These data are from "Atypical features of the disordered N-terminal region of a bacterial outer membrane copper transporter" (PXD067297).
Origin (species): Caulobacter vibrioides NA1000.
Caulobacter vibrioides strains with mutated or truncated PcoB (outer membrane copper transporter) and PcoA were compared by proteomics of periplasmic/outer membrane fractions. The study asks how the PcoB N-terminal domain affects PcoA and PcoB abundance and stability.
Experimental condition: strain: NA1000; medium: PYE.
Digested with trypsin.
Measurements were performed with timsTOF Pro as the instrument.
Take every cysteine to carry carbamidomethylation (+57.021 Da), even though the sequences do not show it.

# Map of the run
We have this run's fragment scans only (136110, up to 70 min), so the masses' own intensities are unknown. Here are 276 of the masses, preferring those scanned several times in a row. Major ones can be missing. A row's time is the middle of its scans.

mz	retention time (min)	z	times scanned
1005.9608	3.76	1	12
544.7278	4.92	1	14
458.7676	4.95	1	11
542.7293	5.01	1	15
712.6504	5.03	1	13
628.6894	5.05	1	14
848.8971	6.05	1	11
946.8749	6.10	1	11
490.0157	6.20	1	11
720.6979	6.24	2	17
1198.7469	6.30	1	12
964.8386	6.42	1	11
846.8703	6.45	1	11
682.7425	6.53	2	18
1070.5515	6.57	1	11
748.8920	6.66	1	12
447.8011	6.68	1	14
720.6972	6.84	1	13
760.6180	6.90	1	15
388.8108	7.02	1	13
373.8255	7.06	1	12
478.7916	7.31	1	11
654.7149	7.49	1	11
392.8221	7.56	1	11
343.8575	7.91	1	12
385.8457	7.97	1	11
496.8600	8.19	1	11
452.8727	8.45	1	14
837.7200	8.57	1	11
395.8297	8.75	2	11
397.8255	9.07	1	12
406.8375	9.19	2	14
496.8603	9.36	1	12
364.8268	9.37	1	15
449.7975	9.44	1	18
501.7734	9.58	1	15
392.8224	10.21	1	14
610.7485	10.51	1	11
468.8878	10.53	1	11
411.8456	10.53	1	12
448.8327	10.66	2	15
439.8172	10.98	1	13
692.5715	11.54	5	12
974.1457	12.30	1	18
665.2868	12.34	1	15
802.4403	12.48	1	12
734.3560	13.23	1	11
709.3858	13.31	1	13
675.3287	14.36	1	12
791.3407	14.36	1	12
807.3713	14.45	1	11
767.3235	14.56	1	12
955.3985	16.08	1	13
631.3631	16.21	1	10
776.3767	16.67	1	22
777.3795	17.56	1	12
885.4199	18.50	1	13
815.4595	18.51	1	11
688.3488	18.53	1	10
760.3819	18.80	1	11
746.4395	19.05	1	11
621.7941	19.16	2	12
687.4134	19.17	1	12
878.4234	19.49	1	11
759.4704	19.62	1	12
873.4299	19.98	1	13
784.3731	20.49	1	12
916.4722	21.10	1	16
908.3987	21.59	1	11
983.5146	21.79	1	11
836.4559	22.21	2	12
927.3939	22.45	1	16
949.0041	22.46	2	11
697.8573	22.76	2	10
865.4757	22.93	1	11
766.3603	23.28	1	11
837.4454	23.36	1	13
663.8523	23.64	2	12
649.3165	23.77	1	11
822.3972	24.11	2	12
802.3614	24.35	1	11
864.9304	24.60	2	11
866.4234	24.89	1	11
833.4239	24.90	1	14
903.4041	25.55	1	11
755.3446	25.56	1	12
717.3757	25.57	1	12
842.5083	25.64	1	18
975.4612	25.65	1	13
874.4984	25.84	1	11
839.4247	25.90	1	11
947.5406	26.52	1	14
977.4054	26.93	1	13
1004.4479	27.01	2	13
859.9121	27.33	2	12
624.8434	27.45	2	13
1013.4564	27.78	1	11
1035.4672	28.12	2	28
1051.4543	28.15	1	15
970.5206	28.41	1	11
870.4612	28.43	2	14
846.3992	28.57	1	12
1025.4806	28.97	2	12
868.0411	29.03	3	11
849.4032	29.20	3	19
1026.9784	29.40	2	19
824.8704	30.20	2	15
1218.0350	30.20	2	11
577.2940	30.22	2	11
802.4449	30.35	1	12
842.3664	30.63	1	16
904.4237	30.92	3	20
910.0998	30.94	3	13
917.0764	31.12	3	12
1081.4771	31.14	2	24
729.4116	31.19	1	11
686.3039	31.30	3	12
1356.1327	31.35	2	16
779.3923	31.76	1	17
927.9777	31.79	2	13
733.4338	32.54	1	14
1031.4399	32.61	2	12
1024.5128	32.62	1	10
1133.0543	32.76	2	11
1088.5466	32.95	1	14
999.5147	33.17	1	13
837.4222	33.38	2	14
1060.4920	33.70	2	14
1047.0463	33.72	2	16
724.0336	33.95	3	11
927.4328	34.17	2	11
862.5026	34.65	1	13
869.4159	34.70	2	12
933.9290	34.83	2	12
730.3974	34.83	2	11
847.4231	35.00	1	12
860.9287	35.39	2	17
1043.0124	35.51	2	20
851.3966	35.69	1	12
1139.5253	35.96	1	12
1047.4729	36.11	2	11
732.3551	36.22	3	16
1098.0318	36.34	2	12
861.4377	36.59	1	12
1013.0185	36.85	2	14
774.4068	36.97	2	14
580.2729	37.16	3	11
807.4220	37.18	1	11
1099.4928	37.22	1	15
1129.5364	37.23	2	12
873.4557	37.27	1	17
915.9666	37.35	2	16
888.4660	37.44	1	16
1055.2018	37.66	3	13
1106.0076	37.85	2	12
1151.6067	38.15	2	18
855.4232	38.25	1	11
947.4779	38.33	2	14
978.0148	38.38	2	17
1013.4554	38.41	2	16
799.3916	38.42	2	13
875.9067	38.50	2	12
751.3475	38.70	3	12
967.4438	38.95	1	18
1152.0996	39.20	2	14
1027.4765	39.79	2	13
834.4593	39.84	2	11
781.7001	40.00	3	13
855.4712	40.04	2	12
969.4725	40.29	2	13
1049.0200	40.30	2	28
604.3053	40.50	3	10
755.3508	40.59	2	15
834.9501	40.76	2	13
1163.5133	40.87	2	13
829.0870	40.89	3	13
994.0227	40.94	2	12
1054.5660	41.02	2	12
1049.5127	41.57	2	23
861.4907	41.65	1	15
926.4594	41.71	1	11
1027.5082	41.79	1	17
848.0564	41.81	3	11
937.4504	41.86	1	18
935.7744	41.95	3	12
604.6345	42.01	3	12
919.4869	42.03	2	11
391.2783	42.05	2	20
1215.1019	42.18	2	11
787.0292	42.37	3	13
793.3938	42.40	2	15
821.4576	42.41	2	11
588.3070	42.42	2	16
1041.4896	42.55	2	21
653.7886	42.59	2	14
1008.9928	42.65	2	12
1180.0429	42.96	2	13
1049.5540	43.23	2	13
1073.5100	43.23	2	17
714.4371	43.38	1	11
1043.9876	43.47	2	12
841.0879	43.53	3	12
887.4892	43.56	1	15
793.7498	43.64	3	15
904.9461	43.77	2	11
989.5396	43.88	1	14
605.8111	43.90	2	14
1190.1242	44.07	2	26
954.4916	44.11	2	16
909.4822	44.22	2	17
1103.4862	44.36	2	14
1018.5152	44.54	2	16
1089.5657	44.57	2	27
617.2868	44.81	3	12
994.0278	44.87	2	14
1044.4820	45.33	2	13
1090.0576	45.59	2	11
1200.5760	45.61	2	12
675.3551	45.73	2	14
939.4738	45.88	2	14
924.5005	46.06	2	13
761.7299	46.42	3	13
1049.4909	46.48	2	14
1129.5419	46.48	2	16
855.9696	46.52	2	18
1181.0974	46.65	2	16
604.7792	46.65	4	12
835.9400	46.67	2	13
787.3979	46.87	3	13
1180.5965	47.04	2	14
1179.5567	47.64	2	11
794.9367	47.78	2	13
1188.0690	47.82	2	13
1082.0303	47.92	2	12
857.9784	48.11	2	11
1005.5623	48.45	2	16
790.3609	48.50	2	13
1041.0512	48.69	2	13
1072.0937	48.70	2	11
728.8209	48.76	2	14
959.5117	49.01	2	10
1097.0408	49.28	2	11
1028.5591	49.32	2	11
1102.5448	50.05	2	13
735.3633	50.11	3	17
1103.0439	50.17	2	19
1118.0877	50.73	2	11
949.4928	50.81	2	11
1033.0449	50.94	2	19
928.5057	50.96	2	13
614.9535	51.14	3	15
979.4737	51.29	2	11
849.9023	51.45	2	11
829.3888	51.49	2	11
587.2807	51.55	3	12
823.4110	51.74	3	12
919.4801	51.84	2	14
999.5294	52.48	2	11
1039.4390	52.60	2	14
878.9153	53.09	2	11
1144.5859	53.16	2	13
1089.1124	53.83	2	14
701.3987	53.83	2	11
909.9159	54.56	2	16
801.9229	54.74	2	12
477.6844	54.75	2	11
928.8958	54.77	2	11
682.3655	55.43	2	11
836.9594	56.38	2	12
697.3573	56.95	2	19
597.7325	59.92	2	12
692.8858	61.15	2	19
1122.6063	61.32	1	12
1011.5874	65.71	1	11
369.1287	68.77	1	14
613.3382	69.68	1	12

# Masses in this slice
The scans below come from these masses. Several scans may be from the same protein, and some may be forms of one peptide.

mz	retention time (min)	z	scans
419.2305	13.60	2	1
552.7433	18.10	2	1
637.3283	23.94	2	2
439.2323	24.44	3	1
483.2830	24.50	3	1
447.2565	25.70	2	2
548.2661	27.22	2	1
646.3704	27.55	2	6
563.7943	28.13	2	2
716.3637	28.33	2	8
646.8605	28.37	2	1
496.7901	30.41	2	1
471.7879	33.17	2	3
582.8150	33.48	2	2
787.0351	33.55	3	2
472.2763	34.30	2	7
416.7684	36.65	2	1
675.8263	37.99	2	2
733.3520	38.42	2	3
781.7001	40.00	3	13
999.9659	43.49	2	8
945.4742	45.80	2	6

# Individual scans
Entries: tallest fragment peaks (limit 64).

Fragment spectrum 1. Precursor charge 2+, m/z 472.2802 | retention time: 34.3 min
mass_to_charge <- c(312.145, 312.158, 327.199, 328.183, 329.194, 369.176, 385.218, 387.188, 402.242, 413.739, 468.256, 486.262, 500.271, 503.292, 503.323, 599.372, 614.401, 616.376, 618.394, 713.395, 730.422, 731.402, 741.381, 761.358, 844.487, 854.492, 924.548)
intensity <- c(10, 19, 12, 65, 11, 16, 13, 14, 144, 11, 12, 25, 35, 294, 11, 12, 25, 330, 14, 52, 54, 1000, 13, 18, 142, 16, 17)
ID: VIN[+0.9840]LTGLGR
How sure: confident, 99%
Source protein: TonB-dependent receptor (CCNA_02910, A0A0H3CBS1)
Marked peaks: 402.242 -> y4; 503.292 -> y5; 616.376 -> y6; 731.402 -> y7; 844.487 -> y8; 328.183 -> b3; 385.218 -> y4-17; 486.262 -> y5-17; 713.395 -> y7-18; 413.739 -> y8-18^2+; 387.188 -> internal-N[+0.9840]LTG

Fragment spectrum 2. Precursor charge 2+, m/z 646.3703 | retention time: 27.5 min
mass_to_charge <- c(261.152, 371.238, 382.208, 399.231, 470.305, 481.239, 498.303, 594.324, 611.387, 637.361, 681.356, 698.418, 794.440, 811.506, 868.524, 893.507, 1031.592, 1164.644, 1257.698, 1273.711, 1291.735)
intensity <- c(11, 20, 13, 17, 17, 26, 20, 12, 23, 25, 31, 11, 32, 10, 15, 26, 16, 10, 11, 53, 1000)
ID: KGNVVLSLGYNK
How sure: confident, 99%
Source protein: TonB-dependent receptor (CCNA_02910, A0A0H3CBS1)
Marked peaks: 261.152 -> y2; 481.239 -> y4; 594.324 -> y5; 681.356 -> y6; 794.440 -> y7; 893.507 -> y8; 399.231 -> b4; 498.303 -> b5; 611.387 -> b6; 698.418 -> b7; 811.506 -> b8; 868.524 -> b9; 1031.592 -> b10; 382.208 -> b4-17; 371.238 -> a4; 470.305 -> a5; 637.361 -> parent-18^2+; 1291.735 -> parent

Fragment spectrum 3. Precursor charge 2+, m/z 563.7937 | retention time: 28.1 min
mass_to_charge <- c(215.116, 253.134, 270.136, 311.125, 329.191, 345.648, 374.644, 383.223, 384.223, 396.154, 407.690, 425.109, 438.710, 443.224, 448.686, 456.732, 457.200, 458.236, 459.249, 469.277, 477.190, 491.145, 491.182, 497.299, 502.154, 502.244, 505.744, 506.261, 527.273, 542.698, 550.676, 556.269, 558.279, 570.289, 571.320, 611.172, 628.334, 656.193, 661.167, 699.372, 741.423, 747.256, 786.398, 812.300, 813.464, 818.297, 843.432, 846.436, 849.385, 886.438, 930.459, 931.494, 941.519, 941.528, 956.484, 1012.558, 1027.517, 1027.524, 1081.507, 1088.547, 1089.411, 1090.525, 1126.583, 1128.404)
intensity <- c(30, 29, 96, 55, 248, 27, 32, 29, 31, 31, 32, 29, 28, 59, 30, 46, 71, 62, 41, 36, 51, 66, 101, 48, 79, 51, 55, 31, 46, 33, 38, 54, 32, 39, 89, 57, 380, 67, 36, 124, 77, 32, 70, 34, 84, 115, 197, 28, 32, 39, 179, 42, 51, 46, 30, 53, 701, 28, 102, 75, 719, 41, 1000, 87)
ID: VPSGSGAIEPGR
How sure: confident, 98%
Source protein: TonB-dependent receptor (CCNA_02910, A0A0H3CBS1)
Marked peaks: 329.191 -> y3; 458.236 -> y4; 571.320 -> y5; 699.372 -> y7; 786.398 -> y8; 843.432 -> y9; 930.459 -> y10; 1027.517 -> y11; 556.269 -> b7; 215.116 -> y2-17; 456.732 -> y10-18^2+; 505.744 -> y11-17^2+; 1126.583 -> parent; 457.200 -> internal-PSGSGA

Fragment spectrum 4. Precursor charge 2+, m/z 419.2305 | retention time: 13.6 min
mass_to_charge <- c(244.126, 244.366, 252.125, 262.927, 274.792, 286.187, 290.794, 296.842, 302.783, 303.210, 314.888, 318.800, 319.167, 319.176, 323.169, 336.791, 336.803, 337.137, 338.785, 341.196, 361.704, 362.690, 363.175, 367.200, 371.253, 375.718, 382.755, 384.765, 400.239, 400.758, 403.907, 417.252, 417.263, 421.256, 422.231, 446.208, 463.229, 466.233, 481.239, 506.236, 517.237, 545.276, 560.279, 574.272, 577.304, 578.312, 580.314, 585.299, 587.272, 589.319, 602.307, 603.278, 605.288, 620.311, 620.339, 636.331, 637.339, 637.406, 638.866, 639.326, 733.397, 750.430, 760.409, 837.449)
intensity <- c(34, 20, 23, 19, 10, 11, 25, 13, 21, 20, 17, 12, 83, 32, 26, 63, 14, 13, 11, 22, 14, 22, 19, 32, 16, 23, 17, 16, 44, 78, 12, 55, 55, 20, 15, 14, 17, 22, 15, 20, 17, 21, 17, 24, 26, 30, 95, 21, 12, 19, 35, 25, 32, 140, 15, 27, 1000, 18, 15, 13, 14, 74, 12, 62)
ID: SLGYNKR
How sure: confident, 98%
Source protein: TonB-dependent receptor (CCNA_02910, A0A0H3CBS1)
Marked peaks: 303.210 -> y2; 417.252 -> y3; 580.314 -> y4; 637.339 -> y5; 319.176 -> y5^2+; 750.430 -> y6; 375.718 -> y6^2+; 286.187 -> y2-17; 620.311 -> y5-17; 733.397 -> y6-17; 367.200 -> y6-17^2+; 517.237 -> b5-18; 323.169 -> b6-18^2+; 837.449 -> parent; 463.229 -> internal-GYNK

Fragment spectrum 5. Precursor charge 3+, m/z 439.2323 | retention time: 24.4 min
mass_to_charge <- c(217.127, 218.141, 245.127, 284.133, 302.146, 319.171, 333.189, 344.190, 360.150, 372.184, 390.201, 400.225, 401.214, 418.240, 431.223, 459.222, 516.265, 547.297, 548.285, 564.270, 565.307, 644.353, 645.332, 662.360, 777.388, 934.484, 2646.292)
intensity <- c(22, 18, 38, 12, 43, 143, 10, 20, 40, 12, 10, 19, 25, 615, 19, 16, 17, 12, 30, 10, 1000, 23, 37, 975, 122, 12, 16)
ID: EPGRVDPFVSGR
How sure: probable, 90%
Source protein: TonB-dependent receptor (CCNA_02910, A0A0H3CBS1)
Marked peaks: 319.171 -> y3; 418.240 -> y4; 565.307 -> y5; 662.360 -> y6; 777.388 -> y7; 302.146 -> y3-17; 400.225 -> y4-18; 401.214 -> y4-17; 547.297 -> y5-18; 548.285 -> y5-17; 644.353 -> y6-18; 645.332 -> y6-17; 245.127 -> internal-PF; 459.222 -> internal-VDPF

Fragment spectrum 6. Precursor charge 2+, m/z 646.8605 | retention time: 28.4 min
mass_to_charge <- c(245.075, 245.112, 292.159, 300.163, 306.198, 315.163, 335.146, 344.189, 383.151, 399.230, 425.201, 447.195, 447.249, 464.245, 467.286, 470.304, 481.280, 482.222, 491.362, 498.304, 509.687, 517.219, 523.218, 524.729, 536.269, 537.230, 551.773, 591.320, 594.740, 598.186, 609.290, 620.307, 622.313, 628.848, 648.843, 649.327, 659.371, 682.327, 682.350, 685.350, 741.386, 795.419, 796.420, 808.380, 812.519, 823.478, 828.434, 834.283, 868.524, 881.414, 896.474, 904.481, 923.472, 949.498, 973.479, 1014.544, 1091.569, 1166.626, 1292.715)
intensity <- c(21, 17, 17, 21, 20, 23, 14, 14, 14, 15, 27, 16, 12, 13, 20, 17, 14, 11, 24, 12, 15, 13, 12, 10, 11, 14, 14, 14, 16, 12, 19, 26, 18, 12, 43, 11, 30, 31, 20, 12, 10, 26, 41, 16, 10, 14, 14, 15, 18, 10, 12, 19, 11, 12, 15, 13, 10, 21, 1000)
ID: no peptide assigned

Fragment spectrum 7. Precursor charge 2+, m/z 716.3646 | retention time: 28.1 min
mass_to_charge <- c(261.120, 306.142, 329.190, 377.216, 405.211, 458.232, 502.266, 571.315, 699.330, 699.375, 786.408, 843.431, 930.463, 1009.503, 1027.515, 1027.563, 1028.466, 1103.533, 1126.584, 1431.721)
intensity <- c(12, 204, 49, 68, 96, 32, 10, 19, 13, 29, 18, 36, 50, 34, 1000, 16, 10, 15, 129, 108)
Against scan 3, this peptide measures about 305.14 Da heavier. Shared peaks include that scan's y3, y4, y5, y7, y8, y9, y10 and y11.
ID: TGFVPSGSGAIEPGR
How sure: confident, 99%
Source protein: TonB-dependent receptor (CCNA_02910, A0A0H3CBS1)
Marked peaks: 329.190 -> y3; 458.232 -> y4; 571.315 -> y5; 699.375 -> y7; 786.408 -> y8; 843.431 -> y9; 930.463 -> y10; 1027.515 -> y11; 1126.584 -> y12; 306.142 -> b3; 405.211 -> b4; 502.266 -> b5; 1103.533 -> b12; 1009.503 -> y11-18; 377.216 -> a4; 1431.721 -> parent

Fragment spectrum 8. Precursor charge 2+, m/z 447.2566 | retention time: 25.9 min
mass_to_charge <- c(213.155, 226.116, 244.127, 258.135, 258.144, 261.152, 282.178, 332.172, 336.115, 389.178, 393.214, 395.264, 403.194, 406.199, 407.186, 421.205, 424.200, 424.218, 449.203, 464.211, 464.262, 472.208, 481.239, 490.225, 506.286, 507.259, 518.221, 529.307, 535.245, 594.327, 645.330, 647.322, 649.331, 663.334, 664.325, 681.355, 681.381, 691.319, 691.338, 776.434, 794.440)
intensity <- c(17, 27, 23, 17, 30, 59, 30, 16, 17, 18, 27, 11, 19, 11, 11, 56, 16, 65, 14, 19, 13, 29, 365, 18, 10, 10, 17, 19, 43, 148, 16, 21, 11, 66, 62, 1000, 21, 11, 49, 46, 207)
Relative to scan 2, the neutral mass is about 398.23 Da lighter. The peaks in common include scan 2's y2, y4, y5, y6 and y7.
ID: VLSLGYNK
How sure: confident, 99%
Source protein: TonB-dependent receptor (CCNA_02910, A0A0H3CBS1)
Marked peaks: 261.152 -> y2; 424.218 -> y3; 481.239 -> y4; 594.327 -> y5; 681.355 -> y6; 794.440 -> y7; 244.127 -> y2-17; 464.211 -> y4-17; 664.325 -> y6-17; 332.172 -> y6-18^2+; 776.434 -> y7-18; 282.178 -> b3-18; 395.264 -> b4-18; 258.144 -> internal-SLG; 421.205 -> internal-SLGY

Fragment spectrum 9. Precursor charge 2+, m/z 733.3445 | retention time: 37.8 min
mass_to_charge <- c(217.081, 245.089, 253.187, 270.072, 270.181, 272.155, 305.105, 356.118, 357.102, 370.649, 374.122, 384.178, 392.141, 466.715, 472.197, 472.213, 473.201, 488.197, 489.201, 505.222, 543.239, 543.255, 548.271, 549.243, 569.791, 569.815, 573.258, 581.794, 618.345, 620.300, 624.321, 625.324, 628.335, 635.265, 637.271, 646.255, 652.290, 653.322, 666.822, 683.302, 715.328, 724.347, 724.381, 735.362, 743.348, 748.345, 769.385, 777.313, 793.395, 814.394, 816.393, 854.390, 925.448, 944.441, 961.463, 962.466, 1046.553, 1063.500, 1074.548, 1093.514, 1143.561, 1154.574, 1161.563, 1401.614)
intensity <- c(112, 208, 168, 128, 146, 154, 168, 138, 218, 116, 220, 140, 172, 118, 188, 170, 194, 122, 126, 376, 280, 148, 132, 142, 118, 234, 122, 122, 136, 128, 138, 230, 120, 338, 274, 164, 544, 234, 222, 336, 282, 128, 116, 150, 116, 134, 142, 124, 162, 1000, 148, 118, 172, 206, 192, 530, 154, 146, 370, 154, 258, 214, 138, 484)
ID: APTSADSALFLSNGD
How sure: probable, 85%
Source protein: TonB-dependent receptor (CCNA_02910, A0A0H3CBS1)
Marked peaks: 305.105 -> y3; 392.141 -> y4; 505.222 -> y5; 652.290 -> y6; 543.239 -> b6; 814.394 -> b9; 961.463 -> b10; 1074.548 -> b11; 1161.563 -> b12; 488.197 -> y5-17; 635.265 -> y6-17; 748.345 -> y7-17; 683.302 -> b8-18; 1143.561 -> b12-18; 1046.553 -> a11; 724.347 -> parent-18^2+

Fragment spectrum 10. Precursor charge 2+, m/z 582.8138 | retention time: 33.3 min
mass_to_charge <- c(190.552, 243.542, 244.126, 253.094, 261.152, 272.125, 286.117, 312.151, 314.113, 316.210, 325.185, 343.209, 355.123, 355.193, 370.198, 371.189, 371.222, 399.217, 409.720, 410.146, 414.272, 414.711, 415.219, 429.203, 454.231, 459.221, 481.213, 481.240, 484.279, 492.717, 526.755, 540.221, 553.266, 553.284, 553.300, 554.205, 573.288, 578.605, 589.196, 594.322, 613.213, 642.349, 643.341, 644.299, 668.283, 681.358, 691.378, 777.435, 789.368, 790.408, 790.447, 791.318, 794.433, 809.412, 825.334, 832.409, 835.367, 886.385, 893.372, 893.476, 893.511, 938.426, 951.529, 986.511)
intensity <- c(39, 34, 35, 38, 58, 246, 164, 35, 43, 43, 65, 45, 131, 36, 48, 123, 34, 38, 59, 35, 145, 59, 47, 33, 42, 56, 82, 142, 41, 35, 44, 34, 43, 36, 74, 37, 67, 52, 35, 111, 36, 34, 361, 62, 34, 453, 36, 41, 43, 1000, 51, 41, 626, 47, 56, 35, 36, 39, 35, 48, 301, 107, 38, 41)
Compared with scan 2, the neutral mass is about 127.11 Da lighter. The peaks in common include that scan's y2, y4, y5, y6, y7 and y8. Shifted by that mass: that scan's b4 to 272.125 (b3 here), b5 to 371.189 (b4 here), b6 to 484.279 (b5 here).
ID: GN[+0.9840]VVLSLGYNK
How sure: confident, 98%
Source protein: TonB-dependent receptor (CCNA_02910, A0A0H3CBS1)
Marked peaks: 261.152 -> y2; 481.240 -> y4; 594.322 -> y5; 681.358 -> y6; 794.433 -> y7; 893.511 -> y8; 272.125 -> b3; 371.189 -> b4; 484.279 -> b5; 553.300 -> b6-18; 244.126 -> a3

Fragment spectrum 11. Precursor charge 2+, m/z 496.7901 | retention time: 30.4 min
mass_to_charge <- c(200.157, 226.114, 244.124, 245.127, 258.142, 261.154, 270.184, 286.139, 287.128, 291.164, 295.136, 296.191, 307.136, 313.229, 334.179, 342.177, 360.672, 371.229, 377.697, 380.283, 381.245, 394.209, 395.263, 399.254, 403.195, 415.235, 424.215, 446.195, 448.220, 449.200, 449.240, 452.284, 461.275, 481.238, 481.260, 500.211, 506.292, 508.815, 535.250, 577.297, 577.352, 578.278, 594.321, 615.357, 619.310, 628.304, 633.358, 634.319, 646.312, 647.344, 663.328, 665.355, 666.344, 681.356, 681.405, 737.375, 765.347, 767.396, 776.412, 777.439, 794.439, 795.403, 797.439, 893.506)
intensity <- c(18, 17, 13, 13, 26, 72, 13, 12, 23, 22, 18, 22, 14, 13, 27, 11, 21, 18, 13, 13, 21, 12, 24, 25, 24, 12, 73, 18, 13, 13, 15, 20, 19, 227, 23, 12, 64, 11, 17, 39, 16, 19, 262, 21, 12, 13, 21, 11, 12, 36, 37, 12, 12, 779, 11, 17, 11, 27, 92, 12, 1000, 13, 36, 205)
Compared with scan 8, this peptide measures about 99.07 Da heavier. The peaks in common include scan 8's y2, y3, y4, y5, y6 and y7.
ID: VVLSLGYNK
How sure: confident, 99%
Source protein: TonB-dependent receptor (CCNA_02910, A0A0H3CBS1)
Marked peaks: 261.154 -> y2; 424.215 -> y3; 481.238 -> y4; 594.321 -> y5; 681.356 -> y6; 794.439 -> y7; 893.506 -> y8; 399.254 -> b4; 244.124 -> y2-17; 577.297 -> y5-17; 776.412 -> y7-18; 381.245 -> b4-18; 258.142 -> internal-SLG; 371.229 -> internal-LSLG

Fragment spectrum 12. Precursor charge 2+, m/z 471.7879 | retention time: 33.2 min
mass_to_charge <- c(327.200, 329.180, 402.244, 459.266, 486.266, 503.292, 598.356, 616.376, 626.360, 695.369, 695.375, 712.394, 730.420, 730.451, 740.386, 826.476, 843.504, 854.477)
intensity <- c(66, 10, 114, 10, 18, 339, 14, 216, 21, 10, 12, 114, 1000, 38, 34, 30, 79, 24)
Relative to scan 1, this peptide measures about 0.98 Da lighter. The peaks in common include scan 1's y4, y5 and y6. Moved by the same mass: that scan's b3 to 327.200, y7 to 730.420, y8 to 843.504.
ID: VINLTGLGR
How sure: confident, 99%
Source protein: TonB-dependent receptor (CCNA_02910, A0A0H3CBS1)
Marked peaks: 402.244 -> y4; 503.292 -> y5; 616.376 -> y6; 730.420 -> y7; 843.504 -> y8; 327.200 -> b3; 598.356 -> b6; 486.266 -> y5-17; 826.476 -> y8-17; 329.180 -> internal-NLT

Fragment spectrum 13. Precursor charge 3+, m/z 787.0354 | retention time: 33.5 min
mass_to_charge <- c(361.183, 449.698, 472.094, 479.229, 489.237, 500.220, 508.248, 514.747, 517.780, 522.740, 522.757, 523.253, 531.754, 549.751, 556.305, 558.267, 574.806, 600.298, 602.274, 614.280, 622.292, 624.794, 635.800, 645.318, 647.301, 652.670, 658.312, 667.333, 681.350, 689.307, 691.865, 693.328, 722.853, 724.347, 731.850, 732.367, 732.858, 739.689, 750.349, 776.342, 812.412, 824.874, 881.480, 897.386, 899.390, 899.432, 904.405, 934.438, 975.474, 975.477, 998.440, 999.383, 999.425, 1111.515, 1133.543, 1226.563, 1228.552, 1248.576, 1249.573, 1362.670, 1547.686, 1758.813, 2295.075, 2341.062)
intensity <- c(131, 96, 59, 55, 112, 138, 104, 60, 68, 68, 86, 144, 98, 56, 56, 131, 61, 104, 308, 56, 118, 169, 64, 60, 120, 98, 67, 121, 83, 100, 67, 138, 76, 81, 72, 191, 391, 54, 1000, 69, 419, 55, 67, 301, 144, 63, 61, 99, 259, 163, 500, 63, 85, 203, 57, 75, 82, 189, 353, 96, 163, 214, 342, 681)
ID: TDKGEAPIYSADLTM[+15.9949]GANFADR
How sure: confident, 99%
Source protein: TonB-dependent receptor (CCNA_02910, A0A0H3CBS1)
Marked peaks: 361.183 -> y3; 508.248 -> y4; 622.292 -> y5; 693.328 -> y6; 750.349 -> y7; 897.386 -> y8; 998.440 -> y9; 1111.515 -> y10; 1226.563 -> y11; 1547.686 -> y14; 602.274 -> b6; 812.412 -> b8; 975.477 -> b9; 531.754 -> b10^2+; 1133.543 -> b11; 1248.576 -> b12; 624.794 -> b12^2+; 731.850 -> b14^2+; 934.438 -> y9-64; 479.229 -> b9-18^2+; 522.757 -> b10-18^2+; 523.253 -> b10-17^2+; 558.267 -> b11-18^2+; 722.853 -> b14-18^2+; 824.874 -> b16-18^2+; 647.301 -> internal-PIYSAD

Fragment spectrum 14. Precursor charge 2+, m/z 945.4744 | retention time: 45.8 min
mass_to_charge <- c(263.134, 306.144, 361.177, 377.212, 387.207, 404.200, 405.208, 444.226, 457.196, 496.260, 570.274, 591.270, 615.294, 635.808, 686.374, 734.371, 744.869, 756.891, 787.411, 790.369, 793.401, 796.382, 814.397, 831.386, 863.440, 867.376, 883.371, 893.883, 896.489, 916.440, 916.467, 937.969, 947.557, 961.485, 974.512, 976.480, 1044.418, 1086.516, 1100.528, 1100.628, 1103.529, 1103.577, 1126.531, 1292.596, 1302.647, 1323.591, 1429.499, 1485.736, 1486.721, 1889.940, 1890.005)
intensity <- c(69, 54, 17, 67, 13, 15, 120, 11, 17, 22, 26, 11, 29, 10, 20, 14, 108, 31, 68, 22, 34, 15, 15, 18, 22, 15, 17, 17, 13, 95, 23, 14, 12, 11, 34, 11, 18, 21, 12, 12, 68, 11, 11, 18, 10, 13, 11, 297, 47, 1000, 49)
Against scan 7, the neutral mass is about 458.22 Da heavier. The peaks in common include that scan's b3, b4 and b12. Shifted by that mass: that scan's y3 to 787.411 (y7 here), y4 to 916.440 (y8 here), y11 to 1485.736 (y15 here).
ID: TGFVPSGSGAIEPGRVDPF
How sure: likely, 80%
Source protein: TonB-dependent receptor (CCNA_02910, A0A0H3CBS1), if the peptide is right
Marked peaks: 263.134 -> y2; 787.411 -> y7; 916.440 -> y8; 1485.736 -> y15; 306.144 -> b3; 405.208 -> b4; 790.369 -> b9; 974.512 -> b11; 1103.529 -> b12; 756.891 -> b16^2+; 814.397 -> b17^2+; 734.371 -> y15-18^2+; 387.207 -> b4-18; 1889.940 -> parent

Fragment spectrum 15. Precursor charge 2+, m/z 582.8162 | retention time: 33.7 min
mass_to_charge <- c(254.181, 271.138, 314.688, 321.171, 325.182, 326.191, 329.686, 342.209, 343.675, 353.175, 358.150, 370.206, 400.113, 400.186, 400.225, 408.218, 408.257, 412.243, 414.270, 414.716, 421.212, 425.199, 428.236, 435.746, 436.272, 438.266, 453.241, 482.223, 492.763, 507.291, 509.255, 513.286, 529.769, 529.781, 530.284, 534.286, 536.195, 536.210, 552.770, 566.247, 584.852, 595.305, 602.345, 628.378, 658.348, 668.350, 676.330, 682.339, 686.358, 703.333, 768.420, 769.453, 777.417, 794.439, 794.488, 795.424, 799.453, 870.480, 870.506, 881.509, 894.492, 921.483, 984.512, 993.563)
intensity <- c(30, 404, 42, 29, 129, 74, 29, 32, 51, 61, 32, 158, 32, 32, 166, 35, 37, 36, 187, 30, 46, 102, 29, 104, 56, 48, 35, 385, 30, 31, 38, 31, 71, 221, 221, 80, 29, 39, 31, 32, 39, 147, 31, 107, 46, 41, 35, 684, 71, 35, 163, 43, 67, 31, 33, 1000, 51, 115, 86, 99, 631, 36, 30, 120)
ID: GNVVLSLGYN[+0.9840]K
How sure: probable, 95%
Source protein: TonB-dependent receptor (CCNA_02910, A0A0H3CBS1)
Marked peaks: 425.199 -> y3; 482.223 -> y4; 595.305 -> y5; 682.339 -> y6; 795.424 -> y7; 894.492 -> y8; 993.563 -> y9; 271.138 -> b3; 370.206 -> b4; 777.417 -> y7-18; 353.175 -> b4-17

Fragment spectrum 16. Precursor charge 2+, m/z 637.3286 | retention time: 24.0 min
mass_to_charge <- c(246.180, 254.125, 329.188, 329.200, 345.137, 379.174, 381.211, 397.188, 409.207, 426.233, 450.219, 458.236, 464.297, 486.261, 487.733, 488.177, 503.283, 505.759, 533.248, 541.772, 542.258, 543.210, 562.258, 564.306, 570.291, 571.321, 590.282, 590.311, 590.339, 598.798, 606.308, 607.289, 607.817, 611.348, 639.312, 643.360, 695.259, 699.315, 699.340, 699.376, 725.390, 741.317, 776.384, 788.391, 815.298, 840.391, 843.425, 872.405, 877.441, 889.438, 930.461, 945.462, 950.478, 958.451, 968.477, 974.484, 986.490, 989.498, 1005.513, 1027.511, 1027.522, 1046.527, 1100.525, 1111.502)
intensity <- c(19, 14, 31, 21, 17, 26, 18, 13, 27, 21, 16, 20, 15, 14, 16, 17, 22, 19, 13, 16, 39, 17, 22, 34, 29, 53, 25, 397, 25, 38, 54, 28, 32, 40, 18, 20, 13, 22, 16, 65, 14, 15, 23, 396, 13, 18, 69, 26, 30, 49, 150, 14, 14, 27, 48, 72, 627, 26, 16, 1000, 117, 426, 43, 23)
Compared with scan 3, this peptide measures about 147.07 Da heavier. Shared peaks include that scan's y3, y4, y5, y7, y9, y10 and y11.
ID: FVPSGSGAIEPGR
How sure: confident, 99%
Source protein: TonB-dependent receptor (CCNA_02910, A0A0H3CBS1)
Marked peaks: 329.188 -> y3; 458.236 -> y4; 571.321 -> y5; 699.376 -> y7; 843.425 -> y9; 930.461 -> y10; 1027.511 -> y11; 945.462 -> b10

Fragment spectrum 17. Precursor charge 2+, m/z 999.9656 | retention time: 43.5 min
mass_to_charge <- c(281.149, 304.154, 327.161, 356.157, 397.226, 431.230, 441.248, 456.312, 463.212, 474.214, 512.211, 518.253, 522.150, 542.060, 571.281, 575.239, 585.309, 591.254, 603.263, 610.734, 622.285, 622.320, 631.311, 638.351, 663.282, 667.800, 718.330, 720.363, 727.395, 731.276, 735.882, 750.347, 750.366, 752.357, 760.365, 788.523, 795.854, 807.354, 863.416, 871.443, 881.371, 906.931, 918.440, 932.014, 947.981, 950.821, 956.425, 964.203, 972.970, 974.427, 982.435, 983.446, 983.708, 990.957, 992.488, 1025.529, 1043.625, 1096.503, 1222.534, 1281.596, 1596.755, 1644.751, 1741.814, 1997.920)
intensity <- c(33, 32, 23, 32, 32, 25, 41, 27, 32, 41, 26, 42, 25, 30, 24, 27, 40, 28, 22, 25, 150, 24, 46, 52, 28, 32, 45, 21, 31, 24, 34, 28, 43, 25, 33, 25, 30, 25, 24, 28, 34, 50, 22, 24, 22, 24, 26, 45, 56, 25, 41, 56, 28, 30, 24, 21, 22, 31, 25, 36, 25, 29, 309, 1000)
ID: GEAPIYSADLTMGANFADR
How sure: probable, 90%
Source protein: TonB-dependent receptor (CCNA_02910, A0A0H3CBS1)
Marked peaks: 622.285 -> y5; 750.347 -> y7; 881.371 -> y8; 982.435 -> y9; 1281.596 -> y12; 1644.751 -> y15; 1741.814 -> y16; 906.931 -> y17^2+; 631.311 -> b6; 718.330 -> b7; 990.957 -> parent-18^2+

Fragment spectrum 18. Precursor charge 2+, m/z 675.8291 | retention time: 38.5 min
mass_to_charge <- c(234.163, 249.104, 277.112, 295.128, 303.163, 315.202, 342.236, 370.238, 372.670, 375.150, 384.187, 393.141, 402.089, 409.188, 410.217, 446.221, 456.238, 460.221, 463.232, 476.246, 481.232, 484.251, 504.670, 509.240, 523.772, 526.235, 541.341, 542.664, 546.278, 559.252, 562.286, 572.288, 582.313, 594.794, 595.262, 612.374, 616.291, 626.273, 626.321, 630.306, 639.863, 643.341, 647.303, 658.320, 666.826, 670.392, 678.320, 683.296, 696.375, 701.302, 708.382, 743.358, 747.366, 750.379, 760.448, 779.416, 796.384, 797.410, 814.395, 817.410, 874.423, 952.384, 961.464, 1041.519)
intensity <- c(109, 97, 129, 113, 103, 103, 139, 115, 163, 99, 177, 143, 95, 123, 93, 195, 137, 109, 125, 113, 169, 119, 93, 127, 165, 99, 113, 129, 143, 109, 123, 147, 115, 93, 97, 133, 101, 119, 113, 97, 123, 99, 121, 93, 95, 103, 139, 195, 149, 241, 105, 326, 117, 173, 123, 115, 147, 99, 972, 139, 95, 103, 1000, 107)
Relative to scan 9, this peptide measures about 115.03 Da lighter. Shared peaks include that scan's b9 and b10. Moved by the same mass: that scan's y4 to 277.112 (y3 here).
ID: APTSADSALFLSNG
How sure: likely, 75%
Source protein: TonB-dependent receptor (CCNA_02910, A0A0H3CBS1), if the peptide is right
Marked peaks: 277.112 -> y3; 701.302 -> b8; 814.395 -> b9; 961.464 -> b10; 683.296 -> b8-18; 796.384 -> b9-18; 666.826 -> parent-18^2+; 375.150 -> internal-TSAD

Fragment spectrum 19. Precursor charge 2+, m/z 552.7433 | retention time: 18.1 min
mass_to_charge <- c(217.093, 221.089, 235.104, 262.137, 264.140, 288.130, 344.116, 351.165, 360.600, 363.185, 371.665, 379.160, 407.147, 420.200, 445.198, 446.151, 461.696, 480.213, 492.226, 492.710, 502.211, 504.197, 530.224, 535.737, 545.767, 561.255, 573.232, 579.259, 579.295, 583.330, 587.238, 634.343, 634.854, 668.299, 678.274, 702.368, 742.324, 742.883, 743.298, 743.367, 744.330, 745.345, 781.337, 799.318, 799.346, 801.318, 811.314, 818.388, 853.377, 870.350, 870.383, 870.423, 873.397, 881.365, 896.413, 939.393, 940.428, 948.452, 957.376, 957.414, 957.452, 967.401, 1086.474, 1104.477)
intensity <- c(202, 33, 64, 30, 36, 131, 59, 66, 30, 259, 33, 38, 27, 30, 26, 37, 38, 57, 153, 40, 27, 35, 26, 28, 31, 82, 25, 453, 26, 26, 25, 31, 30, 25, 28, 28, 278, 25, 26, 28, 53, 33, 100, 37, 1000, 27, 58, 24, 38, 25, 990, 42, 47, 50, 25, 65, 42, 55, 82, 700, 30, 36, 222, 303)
ID: FSAGYSETDK
How sure: confident, 99%
Source protein: TonB-dependent receptor (CCNA_02910, A0A0H3CBS1)
Marked peaks: 262.137 -> y2; 363.185 -> y3; 492.226 -> y4; 579.259 -> y5; 742.324 -> y6; 371.665 -> y6^2+; 799.346 -> y7; 870.383 -> y8; 957.414 -> y9; 235.104 -> b2; 561.255 -> y5-18; 781.337 -> y7-18; 939.393 -> y9-18; 217.093 -> b2-18; 288.130 -> b3-18; 1104.477 -> parent; 379.160 -> internal-SAGY

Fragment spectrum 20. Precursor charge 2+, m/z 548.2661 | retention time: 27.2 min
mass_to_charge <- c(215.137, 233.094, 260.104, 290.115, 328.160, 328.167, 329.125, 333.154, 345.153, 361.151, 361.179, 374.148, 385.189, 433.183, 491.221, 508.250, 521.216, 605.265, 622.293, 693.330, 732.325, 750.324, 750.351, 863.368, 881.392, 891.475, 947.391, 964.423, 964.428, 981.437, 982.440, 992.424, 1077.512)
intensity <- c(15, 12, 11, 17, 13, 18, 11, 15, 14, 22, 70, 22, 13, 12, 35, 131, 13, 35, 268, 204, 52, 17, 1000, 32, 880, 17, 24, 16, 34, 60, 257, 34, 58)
Compared with scan 17, this peptide measures about 903.40 Da lighter. The peaks in common include scan 17's y5, y7, y8 and y9.
ID: LTMGANFADR
How sure: confident, 99%
Source protein: TonB-dependent receptor (CCNA_02910, A0A0H3CBS1)
Marked peaks: 361.179 -> y3; 508.250 -> y4; 622.293 -> y5; 693.330 -> y6; 750.351 -> y7; 881.392 -> y8; 982.440 -> y9; 215.137 -> b2; 491.221 -> y4-17; 605.265 -> y5-17; 964.428 -> y9-18; 328.167 -> b3-18; 385.189 -> b4-18; 233.094 -> internal-TM; 260.104 -> internal-MGA; 290.115 -> internal-TMG; 333.154 -> internal-ANF; 361.151 -> internal-TMGA; 374.148 -> internal-MGAN

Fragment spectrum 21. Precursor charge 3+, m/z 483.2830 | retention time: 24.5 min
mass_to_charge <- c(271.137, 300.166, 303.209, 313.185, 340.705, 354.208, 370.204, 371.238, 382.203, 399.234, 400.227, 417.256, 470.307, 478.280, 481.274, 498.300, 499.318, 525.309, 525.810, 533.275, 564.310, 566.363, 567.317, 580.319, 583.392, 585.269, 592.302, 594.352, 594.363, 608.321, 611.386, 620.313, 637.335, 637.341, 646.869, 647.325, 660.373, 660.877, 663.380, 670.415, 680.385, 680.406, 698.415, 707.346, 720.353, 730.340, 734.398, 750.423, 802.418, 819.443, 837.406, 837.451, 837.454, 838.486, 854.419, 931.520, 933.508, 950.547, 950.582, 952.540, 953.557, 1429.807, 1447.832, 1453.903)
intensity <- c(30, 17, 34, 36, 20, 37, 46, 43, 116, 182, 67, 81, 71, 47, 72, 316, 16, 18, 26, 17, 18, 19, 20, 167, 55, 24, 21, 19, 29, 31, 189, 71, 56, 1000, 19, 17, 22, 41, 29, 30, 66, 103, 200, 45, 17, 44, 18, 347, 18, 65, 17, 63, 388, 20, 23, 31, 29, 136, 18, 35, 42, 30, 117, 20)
Against scan 2, the neutral mass is about 156.10 Da heavier. Recurring here: that scan's b4, b5, b6 and b7. Moved by the same mass: that scan's y2 to 417.256 (y3 here), y4 to 637.341 (y5 here), y5 to 750.423 (y6 here), y6 to 837.454 (y7 here), y7 to 950.547 (y8 here).
ID: KGNVVLSLGYNKR
How sure: confident, 99%
Source protein: TonB-dependent receptor (CCNA_02910, A0A0H3CBS1)
Marked peaks: 417.256 -> y3; 580.319 -> y4; 637.341 -> y5; 750.423 -> y6; 837.454 -> y7; 950.547 -> y8; 525.309 -> y9^2+; 660.373 -> y12^2+; 300.166 -> b3; 399.234 -> b4; 498.300 -> b5; 611.386 -> b6; 698.415 -> b7; 400.227 -> y3-17; 620.313 -> y5-17; 819.443 -> y7-18; 933.508 -> y8-17; 382.203 -> b4-17; 481.274 -> b5-17; 594.363 -> b6-17; 680.406 -> b7-18; 340.705 -> b7-18^2+; 564.310 -> b11-18^2+; 371.238 -> a4; 470.307 -> a5; 583.392 -> a6; 1447.832 -> parent; 271.137 -> internal-GNV; 313.185 -> internal-NVV

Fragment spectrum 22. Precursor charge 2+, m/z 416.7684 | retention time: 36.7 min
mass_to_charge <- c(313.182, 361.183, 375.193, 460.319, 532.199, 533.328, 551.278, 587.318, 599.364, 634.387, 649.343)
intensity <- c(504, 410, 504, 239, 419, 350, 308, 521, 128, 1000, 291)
ID: no peptide assigned

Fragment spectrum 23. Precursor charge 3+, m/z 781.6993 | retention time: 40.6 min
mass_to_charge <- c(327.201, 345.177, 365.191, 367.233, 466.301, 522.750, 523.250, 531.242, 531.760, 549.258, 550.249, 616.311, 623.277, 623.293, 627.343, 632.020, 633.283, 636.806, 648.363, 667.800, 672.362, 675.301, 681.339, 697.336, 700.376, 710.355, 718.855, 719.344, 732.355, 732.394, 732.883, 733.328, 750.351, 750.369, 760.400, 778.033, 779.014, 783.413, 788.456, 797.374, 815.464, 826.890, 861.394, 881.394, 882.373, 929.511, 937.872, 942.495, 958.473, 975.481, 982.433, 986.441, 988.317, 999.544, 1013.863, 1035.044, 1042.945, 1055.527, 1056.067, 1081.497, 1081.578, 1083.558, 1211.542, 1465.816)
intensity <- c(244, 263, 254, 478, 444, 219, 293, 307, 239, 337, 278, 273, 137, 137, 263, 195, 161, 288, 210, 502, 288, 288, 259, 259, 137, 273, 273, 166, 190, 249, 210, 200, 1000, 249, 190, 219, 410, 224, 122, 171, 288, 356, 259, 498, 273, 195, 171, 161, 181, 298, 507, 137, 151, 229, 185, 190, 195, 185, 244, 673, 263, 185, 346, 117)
Against scan 13, this peptide measures about 16.01 Da lighter. The peaks in common include scan 13's b9, b10^2+ and y7. Shifted by that mass: scan 13's y8 to 881.394, y9 to 982.433.
ID: TDKGEAPIYSADLTMGANFADR
How sure: probable, 90%
Source protein: TonB-dependent receptor (CCNA_02910, A0A0H3CBS1)
Marked peaks: 750.351 -> y7; 881.394 -> y8; 982.433 -> y9; 345.177 -> b3; 531.242 -> b5; 975.481 -> b9; 531.760 -> b10^2+; 681.339 -> b13^2+; 797.374 -> b15^2+; 861.394 -> b17^2+; 732.355 -> y7-18; 733.328 -> y7-17; 522.750 -> b10-18^2+; 523.250 -> b10-17^2+

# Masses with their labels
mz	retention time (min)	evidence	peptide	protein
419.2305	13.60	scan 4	SLGYNKR	TonB-dependent receptor (A0A0H3CBS1)
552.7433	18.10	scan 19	FSAGYSETDK	TonB-dependent receptor (A0A0H3CBS1)
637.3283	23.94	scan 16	FVPSGSGAIEPGR	TonB-dependent receptor (A0A0H3CBS1)
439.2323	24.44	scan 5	EPGRVDPFVSGR	TonB-dependent receptor (A0A0H3CBS1)
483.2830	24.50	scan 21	KGNVVLSLGYNKR	TonB-dependent receptor (A0A0H3CBS1)
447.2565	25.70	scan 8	VLSLGYNK	TonB-dependent receptor (A0A0H3CBS1)
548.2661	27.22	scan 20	LTMGANFADR	TonB-dependent receptor (A0A0H3CBS1)
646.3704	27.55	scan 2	KGNVVLSLGYNK	TonB-dependent receptor (A0A0H3CBS1)
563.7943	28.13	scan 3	VPSGSGAIEPGR	TonB-dependent receptor (A0A0H3CBS1)
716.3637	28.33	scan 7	TGFVPSGSGAIEPGR	TonB-dependent receptor (A0A0H3CBS1)
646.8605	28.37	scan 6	unassigned	-
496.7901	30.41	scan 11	VVLSLGYNK	TonB-dependent receptor (A0A0H3CBS1)
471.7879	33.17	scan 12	VINLTGLGR	TonB-dependent receptor (A0A0H3CBS1)
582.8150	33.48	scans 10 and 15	GN[+0.9840]VVLSLGYNK	TonB-dependent receptor (A0A0H3CBS1)
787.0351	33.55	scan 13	TDKGEAPIYSADLTM[+15.9949]GANFADR	TonB-dependent receptor (A0A0H3CBS1)
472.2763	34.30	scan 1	VIN[+0.9840]LTGLGR	TonB-dependent receptor (A0A0H3CBS1)
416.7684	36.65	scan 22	unassigned	-
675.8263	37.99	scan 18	APTSADSALFLSNG (uncertain)	TonB-dependent receptor (A0A0H3CBS1), if the peptide is right
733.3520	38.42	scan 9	APTSADSALFLSNGD	TonB-dependent receptor (A0A0H3CBS1)
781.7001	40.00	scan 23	TDKGEAPIYSADLTMGANFADR	TonB-dependent receptor (A0A0H3CBS1)
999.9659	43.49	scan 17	GEAPIYSADLTMGANFADR	TonB-dependent receptor (A0A0H3CBS1)
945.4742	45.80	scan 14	TGFVPSGSGAIEPGRVDPF (uncertain)	TonB-dependent receptor (A0A0H3CBS1), if the peptide is right

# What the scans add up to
- Scans 1, 2, 3, 4, 5, 7, 8, 9, 10, 11, 12, 13, 15, 16, 17, 19, 20, 21 and 23: 16 peptides of TonB-dependent receptor (CCNA_02910, A0A0H3CBS1). These scans cover residues 177-218 and 241-287 of its 979 residues. Scans 14 and 18 may belong here too.